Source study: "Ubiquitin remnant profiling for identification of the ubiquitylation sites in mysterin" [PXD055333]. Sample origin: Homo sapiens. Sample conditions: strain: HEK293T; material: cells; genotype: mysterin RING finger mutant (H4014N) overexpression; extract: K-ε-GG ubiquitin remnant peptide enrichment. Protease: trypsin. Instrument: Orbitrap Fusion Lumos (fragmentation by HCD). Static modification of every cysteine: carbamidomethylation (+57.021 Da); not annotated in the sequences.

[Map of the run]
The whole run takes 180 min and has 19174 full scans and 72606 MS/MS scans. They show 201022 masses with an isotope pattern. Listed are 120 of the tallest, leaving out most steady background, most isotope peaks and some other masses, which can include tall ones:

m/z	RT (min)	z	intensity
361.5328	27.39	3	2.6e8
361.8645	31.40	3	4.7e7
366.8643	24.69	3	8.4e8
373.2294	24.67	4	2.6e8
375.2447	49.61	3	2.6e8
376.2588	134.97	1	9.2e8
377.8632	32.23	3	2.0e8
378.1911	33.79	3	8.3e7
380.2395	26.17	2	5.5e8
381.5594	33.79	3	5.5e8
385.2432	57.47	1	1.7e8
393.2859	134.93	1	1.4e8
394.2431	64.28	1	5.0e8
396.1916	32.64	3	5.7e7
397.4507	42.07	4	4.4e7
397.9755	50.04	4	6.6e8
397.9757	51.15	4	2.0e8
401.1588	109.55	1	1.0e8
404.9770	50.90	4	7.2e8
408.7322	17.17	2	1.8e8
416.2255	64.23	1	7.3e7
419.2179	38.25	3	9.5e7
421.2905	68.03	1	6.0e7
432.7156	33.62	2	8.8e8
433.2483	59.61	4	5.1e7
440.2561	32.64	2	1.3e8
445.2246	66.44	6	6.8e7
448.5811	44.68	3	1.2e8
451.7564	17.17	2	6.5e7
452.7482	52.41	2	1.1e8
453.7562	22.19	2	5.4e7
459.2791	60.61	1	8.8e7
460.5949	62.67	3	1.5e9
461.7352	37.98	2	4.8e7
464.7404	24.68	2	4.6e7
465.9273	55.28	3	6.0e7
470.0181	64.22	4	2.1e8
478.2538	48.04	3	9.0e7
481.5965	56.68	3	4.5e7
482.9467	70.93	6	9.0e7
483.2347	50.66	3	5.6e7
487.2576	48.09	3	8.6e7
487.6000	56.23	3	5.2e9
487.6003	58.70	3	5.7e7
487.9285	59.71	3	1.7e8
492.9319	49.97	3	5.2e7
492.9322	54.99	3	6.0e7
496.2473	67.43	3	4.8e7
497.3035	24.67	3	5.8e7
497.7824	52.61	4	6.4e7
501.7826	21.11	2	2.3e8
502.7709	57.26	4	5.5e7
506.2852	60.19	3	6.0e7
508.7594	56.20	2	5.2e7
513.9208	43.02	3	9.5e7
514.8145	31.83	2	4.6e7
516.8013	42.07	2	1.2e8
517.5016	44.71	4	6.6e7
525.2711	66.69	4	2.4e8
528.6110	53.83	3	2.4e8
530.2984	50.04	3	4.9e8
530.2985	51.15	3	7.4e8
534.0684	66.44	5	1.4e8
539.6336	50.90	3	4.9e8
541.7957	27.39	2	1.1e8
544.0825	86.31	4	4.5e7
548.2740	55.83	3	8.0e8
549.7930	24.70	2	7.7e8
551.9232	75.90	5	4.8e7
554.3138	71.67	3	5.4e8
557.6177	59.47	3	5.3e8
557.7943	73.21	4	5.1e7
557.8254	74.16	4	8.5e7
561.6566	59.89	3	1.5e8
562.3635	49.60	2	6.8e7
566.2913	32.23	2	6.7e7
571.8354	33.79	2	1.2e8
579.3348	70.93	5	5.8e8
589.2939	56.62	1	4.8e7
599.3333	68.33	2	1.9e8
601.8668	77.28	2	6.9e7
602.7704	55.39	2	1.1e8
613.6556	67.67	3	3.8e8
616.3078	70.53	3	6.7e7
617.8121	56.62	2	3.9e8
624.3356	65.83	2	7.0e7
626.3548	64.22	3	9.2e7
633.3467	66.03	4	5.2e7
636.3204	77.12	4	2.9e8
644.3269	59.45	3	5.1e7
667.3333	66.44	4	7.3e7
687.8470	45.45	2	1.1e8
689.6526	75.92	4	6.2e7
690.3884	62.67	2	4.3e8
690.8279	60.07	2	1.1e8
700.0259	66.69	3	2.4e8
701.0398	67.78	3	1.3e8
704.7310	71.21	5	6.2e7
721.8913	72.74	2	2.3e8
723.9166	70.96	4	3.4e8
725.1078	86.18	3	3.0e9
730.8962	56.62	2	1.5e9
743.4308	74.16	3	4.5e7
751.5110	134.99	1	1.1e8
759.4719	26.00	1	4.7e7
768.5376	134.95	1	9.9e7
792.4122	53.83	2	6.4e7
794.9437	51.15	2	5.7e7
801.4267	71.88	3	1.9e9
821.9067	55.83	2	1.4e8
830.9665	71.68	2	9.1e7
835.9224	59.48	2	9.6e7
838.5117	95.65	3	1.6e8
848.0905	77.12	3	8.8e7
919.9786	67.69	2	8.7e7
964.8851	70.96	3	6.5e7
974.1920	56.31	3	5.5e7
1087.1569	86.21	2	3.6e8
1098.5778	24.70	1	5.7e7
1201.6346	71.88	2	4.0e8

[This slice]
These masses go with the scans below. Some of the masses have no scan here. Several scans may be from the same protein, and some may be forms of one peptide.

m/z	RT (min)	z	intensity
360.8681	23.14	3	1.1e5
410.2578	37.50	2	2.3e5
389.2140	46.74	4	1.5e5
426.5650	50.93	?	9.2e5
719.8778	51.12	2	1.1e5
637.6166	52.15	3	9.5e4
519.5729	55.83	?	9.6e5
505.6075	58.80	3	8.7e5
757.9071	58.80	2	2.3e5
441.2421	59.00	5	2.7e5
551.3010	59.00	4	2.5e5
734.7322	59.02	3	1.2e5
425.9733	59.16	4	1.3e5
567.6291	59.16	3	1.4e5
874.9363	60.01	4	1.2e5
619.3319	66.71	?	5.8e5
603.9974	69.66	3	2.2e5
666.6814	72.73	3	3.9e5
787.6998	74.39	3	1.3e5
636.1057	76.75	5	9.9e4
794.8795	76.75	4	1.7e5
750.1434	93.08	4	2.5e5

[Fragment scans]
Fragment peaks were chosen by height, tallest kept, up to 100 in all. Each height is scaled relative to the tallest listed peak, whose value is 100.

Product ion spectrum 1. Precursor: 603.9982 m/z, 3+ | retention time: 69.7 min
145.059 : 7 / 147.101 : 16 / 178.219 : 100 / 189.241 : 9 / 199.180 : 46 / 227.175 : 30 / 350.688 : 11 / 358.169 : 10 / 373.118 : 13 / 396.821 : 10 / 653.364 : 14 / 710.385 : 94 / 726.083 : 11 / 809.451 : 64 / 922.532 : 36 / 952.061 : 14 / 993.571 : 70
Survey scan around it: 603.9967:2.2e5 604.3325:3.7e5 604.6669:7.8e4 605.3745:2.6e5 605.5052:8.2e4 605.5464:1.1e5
Peak identities:
- 653.364: y(4)
- 710.385: y(5) +G
- 809.451: y(6) +V
- 922.532: y(7) +L
- 993.571: y(8) +A
- 227.175: b(2) +LL
- 199.180: a(2)
Candidate: LLETCSIALVGK[GG]YTK (0.85); else none of these (0.15)

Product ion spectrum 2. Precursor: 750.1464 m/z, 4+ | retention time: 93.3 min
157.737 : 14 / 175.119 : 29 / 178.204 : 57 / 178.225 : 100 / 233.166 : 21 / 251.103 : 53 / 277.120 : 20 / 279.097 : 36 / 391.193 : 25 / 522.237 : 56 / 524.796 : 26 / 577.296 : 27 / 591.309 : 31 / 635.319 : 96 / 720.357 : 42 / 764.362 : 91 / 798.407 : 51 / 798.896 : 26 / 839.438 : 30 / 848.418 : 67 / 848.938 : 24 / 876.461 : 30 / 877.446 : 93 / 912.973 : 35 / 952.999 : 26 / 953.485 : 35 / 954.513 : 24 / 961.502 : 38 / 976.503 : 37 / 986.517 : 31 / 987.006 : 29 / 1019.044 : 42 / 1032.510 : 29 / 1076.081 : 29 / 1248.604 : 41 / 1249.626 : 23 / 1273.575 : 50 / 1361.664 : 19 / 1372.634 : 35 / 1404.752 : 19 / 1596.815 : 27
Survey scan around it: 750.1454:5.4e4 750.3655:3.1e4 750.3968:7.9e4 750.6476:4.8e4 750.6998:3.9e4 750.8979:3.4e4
Peak identities:
- 175.119: y(1) +R
- 591.309: y(4) +WVM
- 720.357: y(5) +E
- 848.418: y(6) +Q
- 961.502: y(7) +I
- 1032.510: y(8) +A
- 1248.604: y(10) +TD
- 1361.664: y(11) +I
- 798.407: y(13)(2+) +PH
- 577.296: b(5)
- 876.461: b(7) +GK[GG]
- 1019.044: b(18)(2+)
- 839.438: y(14)-17(2+)
- 952.999: y(16)-17(2+)
Candidate: KGDYLGK[GG]TVQVVPHITDAIQEWVMR (0.85); else none of these (0.15)
Looks chimeric with: DYFEQYGKIEVIEIMTDR, charge 3, m/z 750.37; its peaks: b(2) 279.097, y(3) 391.193, y(4) 522.237, y(5) 635.319, y(6) 764.362, y(7) 877.446, b(10) 1273.575

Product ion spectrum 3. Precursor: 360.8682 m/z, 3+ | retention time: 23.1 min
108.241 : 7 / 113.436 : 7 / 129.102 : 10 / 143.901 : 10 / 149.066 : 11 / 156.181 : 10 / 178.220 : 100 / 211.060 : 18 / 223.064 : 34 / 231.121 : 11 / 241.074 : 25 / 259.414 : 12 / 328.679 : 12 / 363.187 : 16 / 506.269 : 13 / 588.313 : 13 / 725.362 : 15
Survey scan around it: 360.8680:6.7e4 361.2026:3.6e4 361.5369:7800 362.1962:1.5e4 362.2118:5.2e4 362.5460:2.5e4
Peak identities:
- 588.313: y(5)
- 725.362: y(6) +H
- 363.187: y(6)(2+)
Candidate: LK[GG]HQDGIR (0.55); else none of these (0.45)

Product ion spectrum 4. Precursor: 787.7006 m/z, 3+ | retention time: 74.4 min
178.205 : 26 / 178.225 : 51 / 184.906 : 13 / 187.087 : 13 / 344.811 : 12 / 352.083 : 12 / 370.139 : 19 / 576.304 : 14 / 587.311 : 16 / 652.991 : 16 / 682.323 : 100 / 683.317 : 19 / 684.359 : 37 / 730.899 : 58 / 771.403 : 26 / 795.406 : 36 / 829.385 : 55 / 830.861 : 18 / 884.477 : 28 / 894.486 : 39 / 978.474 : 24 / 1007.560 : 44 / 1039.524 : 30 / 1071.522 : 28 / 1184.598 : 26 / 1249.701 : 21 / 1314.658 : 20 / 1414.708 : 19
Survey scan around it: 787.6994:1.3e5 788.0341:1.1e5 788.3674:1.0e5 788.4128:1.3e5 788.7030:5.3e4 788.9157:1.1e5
Peak identities:
- 682.323: y(6)
- 829.385: y(7) +F
- 1071.522: y(8) +K[GG]
- 1184.598: y(9) +L
- 1414.708: y(11) +TE
- 978.474: y(16)(2+)
Candidate: SGSSSPDSEITELK[GG]FPSINHD (0.90)

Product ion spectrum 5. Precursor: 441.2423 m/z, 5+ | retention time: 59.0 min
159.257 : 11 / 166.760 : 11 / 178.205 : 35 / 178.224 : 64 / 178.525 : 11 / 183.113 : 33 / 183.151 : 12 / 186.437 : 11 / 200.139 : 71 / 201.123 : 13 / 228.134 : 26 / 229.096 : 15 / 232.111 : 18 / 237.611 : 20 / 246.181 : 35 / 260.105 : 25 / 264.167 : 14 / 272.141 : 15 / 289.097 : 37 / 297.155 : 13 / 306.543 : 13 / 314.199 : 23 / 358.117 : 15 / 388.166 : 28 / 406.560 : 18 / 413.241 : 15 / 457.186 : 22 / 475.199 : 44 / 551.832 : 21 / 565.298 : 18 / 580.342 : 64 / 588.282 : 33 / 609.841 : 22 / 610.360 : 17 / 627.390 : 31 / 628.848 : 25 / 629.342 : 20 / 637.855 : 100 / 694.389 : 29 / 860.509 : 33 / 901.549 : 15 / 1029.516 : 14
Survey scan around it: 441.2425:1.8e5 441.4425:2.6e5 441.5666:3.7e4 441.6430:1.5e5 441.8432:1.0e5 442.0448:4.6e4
Peak identities:
- 246.181: y(2) +VK
- 610.360: y(5) +QHV
- 860.509: y(7) +LH
- 551.832: y(8)(2+) +K[GG]
- 580.342: y(9)(2+) +G
- 637.855: y(10)(2+) +D
- 694.389: y(11)(2+) +L
- 260.105: b(2) +VC
- 388.166: b(3) +Q
- 475.199: b(4) +S
- 588.282: b(5) +L
- 628.848: y(10)-18(2+)
- 629.342: y(10)-17(2+)
- 457.186: b(4)-18
- 232.111: a(2)
- 183.113: int. SL-18
- 200.139: int. IN-28
- 201.123: int. SL
- 228.134: int. IN
- 289.097: int. CQ
Candidate: VCQSLINLDGK[GG]LHQHVVK (0.99)

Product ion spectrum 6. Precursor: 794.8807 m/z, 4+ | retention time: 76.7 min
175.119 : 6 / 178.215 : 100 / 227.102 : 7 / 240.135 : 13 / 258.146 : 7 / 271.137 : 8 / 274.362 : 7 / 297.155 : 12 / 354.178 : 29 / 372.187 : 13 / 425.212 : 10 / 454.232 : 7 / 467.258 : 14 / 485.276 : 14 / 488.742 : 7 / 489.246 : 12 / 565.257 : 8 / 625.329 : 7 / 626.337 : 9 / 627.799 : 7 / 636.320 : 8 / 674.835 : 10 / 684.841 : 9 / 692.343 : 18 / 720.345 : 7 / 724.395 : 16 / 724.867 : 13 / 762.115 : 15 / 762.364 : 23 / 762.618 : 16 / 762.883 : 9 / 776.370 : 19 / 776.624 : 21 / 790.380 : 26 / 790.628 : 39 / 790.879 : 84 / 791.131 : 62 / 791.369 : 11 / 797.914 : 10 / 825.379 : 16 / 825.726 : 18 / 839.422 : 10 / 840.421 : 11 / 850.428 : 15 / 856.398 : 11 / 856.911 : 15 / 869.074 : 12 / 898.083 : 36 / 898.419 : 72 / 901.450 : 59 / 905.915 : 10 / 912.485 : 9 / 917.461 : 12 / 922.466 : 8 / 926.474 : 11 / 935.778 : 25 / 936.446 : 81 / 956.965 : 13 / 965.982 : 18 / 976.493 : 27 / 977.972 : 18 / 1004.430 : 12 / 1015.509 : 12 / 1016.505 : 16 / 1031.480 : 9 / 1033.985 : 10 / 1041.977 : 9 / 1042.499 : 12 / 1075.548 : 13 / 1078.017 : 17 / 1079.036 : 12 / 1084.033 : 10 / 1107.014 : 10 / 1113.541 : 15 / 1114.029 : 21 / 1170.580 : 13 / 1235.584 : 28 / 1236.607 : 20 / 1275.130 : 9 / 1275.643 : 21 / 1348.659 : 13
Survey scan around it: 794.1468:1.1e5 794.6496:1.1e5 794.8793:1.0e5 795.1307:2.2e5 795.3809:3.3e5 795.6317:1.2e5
Peak identities:
- 175.119: y(1) +R
- 625.329: y(5)
- 724.395: y(6) +V
- 839.422: y(7) +D
- 976.493: y(8) +H
- 488.742: y(8)(2+)
- 1075.548: y(9) +V
- 1235.584: y(10) +C
- 1348.659: y(11) +I
- 674.835: y(11)(2+)
- 901.450: y(15)(2+)
- 965.982: y(16)(2+) +E
- 1015.509: y(17)(2+) +V
- 1084.033: y(18)(2+) +H
- 776.370: y(19)(3+) +C
- 825.379: y(20)(3+) +F
- 869.074: y(21)(3+) +M
- 898.083: y(22)(3+) +S
- 935.778: y(23)(3+) +I
- 1016.505: y(24)(3+) +K[GG]
- 762.618: y(24)(4+)
- 372.187: b(2) +EK[GG]
- 485.276: b(3) +I
- 850.428: b(6) +SMF
- 956.965: y(16)-18(2+)
- 354.178: b(2)-18
- 467.258: b(3)-18
- 565.257: b(8)-18(2+)
- 856.398: b(13)-18(2+)
- 905.915: b(14)-18(2+)
- 790.380: precursor-18(4+)
- 790.628: precursor-17(4+)
- 454.232: int. PEQV
- 790.879: precursor-17(4+) iso1
- 791.131: precursor-17(4+) iso2
- 840.421: y(7) iso1
- 898.419: y(22)(3+) iso1
Candidate: EK[GG]ISMFCHVEPEQVICVHDVSSIYR (0.99)

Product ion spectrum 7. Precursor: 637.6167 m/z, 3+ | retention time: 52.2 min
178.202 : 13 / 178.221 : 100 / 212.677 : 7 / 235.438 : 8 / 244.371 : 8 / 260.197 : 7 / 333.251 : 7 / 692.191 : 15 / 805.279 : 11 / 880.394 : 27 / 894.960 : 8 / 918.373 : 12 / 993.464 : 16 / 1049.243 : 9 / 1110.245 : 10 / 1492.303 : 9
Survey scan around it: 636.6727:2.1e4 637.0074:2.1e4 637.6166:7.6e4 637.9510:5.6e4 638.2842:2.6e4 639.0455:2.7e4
Peak identities:
- 880.394: y(6)
- 993.464: y(7) +I
- 692.191: b(5)
- 805.279: b(6) +L
- 918.373: b(7) +L
Candidate: CPCNCLLICK[GG]DTSR (0.90)

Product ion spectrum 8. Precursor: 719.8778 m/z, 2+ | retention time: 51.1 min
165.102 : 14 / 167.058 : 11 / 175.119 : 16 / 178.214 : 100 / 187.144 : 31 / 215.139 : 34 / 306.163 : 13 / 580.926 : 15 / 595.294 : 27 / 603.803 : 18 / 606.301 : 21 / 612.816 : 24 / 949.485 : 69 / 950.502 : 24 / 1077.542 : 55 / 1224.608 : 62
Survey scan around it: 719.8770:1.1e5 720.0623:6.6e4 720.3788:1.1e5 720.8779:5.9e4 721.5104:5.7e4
Peak identities:
- 175.119: y(1) +R
- 306.163: y(2) +M
- 606.301: y(5) +NSV
- 949.485: y(7) +TK[GG]
- 1077.542: y(8) +Q
- 1224.608: y(9) +F
- 612.816: y(9)(2+)
- 215.139: b(2) +TL
- 603.803: y(9)-18(2+)
- 187.144: a(2)
Candidate: TLFQTK[GG]NSVMR (0.99)

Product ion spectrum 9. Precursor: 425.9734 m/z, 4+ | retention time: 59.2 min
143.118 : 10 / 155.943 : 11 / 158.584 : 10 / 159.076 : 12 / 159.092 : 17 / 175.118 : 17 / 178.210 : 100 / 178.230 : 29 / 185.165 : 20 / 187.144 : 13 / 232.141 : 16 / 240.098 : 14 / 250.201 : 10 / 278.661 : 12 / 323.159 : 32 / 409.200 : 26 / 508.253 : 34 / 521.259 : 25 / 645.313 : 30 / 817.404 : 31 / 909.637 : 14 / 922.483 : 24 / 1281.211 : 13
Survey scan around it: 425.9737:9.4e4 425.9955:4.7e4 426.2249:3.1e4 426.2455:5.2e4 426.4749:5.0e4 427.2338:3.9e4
Peak identities:
- 175.118: y(1) +R
- 232.141: y(2) +G
- 508.253: y(4) +FE
- 645.313: y(5) +H
- 323.159: y(5)(2+)
- 817.404: y(7) +TA
- 409.200: y(7)(2+)
- 521.259: y(9)-17(2+)
Candidate: GK[GG]TLEQITAHFEGR (0.90)

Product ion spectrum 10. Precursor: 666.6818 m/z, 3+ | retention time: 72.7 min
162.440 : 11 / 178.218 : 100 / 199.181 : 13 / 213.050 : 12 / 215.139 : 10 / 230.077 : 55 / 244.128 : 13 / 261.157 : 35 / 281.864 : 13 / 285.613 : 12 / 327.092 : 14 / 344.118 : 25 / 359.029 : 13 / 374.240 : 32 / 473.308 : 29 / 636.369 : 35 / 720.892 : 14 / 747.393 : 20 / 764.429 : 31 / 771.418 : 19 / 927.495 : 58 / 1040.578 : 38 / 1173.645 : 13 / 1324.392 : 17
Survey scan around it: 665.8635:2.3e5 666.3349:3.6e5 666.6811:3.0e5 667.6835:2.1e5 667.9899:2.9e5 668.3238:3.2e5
Peak identities:
- 261.157: y(2) +NK
- 374.240: y(3) +I
- 473.308: y(4) +V
- 636.369: y(5) +Y
- 764.429: y(6) +Q
- 927.495: y(7) +Y
- 1040.578: y(8) +I
- 720.892: y(11)(2+) +TGK[GG]
- 771.418: y(12)(2+) +T
- 230.077: b(2) +DN
- 344.118: b(3) +N
- 244.128: y(2)-17
- 213.050: b(2)-17
- 327.092: b(3)-17
- 215.139: int. LT
Candidate: DNNLTTGK[GG]IYQYVINK (0.99)

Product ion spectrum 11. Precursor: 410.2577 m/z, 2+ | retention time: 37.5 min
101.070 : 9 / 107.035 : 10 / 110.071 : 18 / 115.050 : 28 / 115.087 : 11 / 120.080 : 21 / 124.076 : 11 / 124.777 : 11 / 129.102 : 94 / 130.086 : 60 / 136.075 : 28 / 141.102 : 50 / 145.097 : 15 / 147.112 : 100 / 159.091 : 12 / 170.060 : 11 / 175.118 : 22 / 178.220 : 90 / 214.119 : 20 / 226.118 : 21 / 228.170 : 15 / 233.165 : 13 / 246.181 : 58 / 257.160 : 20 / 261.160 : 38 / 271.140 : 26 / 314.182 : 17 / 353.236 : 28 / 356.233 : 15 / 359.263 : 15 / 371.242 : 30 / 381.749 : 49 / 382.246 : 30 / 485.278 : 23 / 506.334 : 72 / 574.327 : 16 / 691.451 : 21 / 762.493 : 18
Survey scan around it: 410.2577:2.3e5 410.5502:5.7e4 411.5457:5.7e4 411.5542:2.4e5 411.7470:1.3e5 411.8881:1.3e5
Peak identities: nothing assigned
Candidate: none found

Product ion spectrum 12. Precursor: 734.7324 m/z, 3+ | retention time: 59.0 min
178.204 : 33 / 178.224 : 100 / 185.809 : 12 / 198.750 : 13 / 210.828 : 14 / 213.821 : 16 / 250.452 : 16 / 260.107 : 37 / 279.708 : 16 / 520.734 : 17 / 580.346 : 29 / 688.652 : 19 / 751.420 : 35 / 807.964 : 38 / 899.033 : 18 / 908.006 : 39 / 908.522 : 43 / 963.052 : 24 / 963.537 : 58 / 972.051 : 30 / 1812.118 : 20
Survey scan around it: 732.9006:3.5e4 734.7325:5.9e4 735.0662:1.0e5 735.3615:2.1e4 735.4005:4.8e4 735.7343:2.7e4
Peak identities:
- 580.346: y(9)(2+)
- 751.420: y(12)(2+) +NLD
- 807.964: y(13)(2+) +I
- 908.006: y(15)(2+) +SL
- 972.051: y(16)(2+) +Q
- 260.107: b(2) +VC
- 899.033: y(15)-18(2+)
- 963.052: y(16)-18(2+)
- 963.537: y(16)-17(2+)
Candidate: VCQSLINLDGKLHQHVVK[GG] (0.75); else VCQSLINLDGK[GG]LHQHVVK (0.10)

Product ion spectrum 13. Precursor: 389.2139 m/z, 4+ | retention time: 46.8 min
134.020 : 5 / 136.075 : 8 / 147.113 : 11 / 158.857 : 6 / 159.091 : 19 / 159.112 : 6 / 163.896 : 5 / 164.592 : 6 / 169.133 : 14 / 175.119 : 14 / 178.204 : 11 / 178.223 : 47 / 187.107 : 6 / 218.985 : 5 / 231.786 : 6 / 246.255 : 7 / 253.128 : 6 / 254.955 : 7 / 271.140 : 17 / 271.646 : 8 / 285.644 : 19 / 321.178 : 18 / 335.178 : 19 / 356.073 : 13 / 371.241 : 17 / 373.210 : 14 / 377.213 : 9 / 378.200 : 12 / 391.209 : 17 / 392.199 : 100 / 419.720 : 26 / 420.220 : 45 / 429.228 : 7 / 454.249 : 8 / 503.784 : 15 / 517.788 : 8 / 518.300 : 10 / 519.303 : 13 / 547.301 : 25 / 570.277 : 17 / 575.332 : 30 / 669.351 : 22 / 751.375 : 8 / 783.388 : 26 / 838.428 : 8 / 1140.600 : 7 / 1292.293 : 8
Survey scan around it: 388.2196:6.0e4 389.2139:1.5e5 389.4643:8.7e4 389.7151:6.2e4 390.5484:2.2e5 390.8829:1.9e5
Peak identities:
- 147.113: y(1) +K
- 575.332: y(3) +WK[GG]
- 570.277: b(4)
- 285.644: b(4)(2+)
- 669.351: b(5) +V
- 335.178: b(5)(2+)
- 783.388: b(6) +N
- 392.199: b(6)(2+)
- 371.241: y(2)-18
- 159.091: immonium W
Candidate: HRFEVNPVWK[GG]K (0.95)

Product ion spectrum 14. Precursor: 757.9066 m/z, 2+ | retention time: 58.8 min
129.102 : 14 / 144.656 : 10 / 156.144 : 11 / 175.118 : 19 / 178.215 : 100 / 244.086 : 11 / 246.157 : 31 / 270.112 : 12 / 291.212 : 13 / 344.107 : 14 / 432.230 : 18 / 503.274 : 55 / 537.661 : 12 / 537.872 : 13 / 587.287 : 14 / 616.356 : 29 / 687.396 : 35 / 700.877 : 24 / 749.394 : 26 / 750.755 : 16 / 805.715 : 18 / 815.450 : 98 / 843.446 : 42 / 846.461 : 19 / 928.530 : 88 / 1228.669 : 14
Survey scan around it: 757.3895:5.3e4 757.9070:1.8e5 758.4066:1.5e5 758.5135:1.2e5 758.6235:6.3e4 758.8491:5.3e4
Peak identities:
- 175.118: y(1) +R
- 246.157: y(2) +A
- 432.230: y(3) +W
- 503.274: y(4) +A
- 616.356: y(5) +I
- 687.396: y(6) +A
- 815.450: y(7) +Q
- 928.530: y(8) +I
- 587.287: b(5)
- 270.112: b(3)-18
- 749.394: precursor-17(2+)
Candidate: GTEGK[GG]IQAIAWAR (0.99)

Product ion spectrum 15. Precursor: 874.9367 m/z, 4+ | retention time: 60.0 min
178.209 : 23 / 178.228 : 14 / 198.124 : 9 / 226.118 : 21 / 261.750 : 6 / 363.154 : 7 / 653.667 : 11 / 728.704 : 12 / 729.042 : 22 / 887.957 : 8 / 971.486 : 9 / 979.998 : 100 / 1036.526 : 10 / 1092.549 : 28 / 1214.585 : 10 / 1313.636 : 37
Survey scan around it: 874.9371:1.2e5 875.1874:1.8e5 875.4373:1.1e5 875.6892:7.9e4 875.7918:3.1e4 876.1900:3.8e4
Peak identities:
- 887.957: y(15)(2+)
- 979.998: y(17)(2+) +PS
- 653.667: y(17)(3+)
- 1092.549: y(19)(2+) +PQ
- 728.704: y(19)(3+)
- 1313.636: b(11)
- 971.486: y(17)-17(2+)
- 198.124: int. PQ-28
- 226.118: int. PQ
- 729.042: y(19)(3+) iso1
Candidate: ENFCNIHVSLVPQPSSTGEQK[GG]TKPTQNSVR (0.35); else ENFCNIHVSLVPQPSSTGEQKTK[GG]PTQNSVR (0.25); else none of these (0.40)

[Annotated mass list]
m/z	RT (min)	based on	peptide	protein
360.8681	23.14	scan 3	LK[GG]HQDGIR (uncertain)	PAPOLG, if the peptide is right
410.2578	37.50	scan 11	unlabelled	-
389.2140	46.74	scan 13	HRFEVNPVWK[GG]K	CTPS1
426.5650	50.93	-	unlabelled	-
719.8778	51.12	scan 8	TLFQTK[GG]NSVMR	CTPS1
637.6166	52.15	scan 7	CPCNCLLICK[GG]DTSR	PIP4P2
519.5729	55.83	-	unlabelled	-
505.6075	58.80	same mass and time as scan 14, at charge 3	GTEGK[GG]IQAIAWAR	CTPS1
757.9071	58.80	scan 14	GTEGK[GG]IQAIAWAR	CTPS1
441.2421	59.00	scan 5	VCQSLINLDGK[GG]LHQHVVK	PIP4P2
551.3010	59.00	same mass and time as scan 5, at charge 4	VCQSLINLDGK[GG]LHQHVVK	PIP4P2
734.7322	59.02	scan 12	VCQSLINLDGKLHQHVVK[GG] (site uncertain)	PIP4P2
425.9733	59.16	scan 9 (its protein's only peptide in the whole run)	GK[GG]TLEQITAHFEGR	SLC2A8 (rests on one peptide)
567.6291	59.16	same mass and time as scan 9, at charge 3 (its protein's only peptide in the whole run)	GK[GG]TLEQITAHFEGR	SLC2A8 (rests on one peptide)
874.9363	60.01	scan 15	ENFCNIHVSLVPQPSSTGEQK[GG]TKPTQNSVR (only a guess)	CTPS1, if the peptide is right
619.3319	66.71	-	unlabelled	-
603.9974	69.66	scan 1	LLETCSIALVGK[GG]YTK	CTPS1
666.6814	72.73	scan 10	DNNLTTGK[GG]IYQYVINK	CTPS1
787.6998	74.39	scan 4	SGSSSPDSEITELK[GG]FPSINHD	CTPS1
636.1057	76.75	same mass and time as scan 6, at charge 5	EK[GG]ISMFCHVEPEQVICVHDVSSIYR	CTPS1
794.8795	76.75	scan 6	EK[GG]ISMFCHVEPEQVICVHDVSSIYR	CTPS1
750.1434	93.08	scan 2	KGDYLGK[GG]TVQVVPHITDAIQEWVMR	CTPS1

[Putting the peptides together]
- Scans 1, 2, 4, 6, 8, 10, 13 and 14: 8 peptides of CTP synthase 1 (CTPS1, P17812). These scans cover residues 85-100, 103-127, 228-252, 295-309, 377-389, 455-465, 480-490 and 571-591 of its 591 residues. Scan 15 may belong here too.
- Scans 5, 7 and 12: 2 peptides of Type 2 phosphatidylinositol 4,5-bisphosphate 4-phosphatase (PIP4P2, Q8N4L2). These scans cover residues 60-77 and 99-112 of its 257 residues.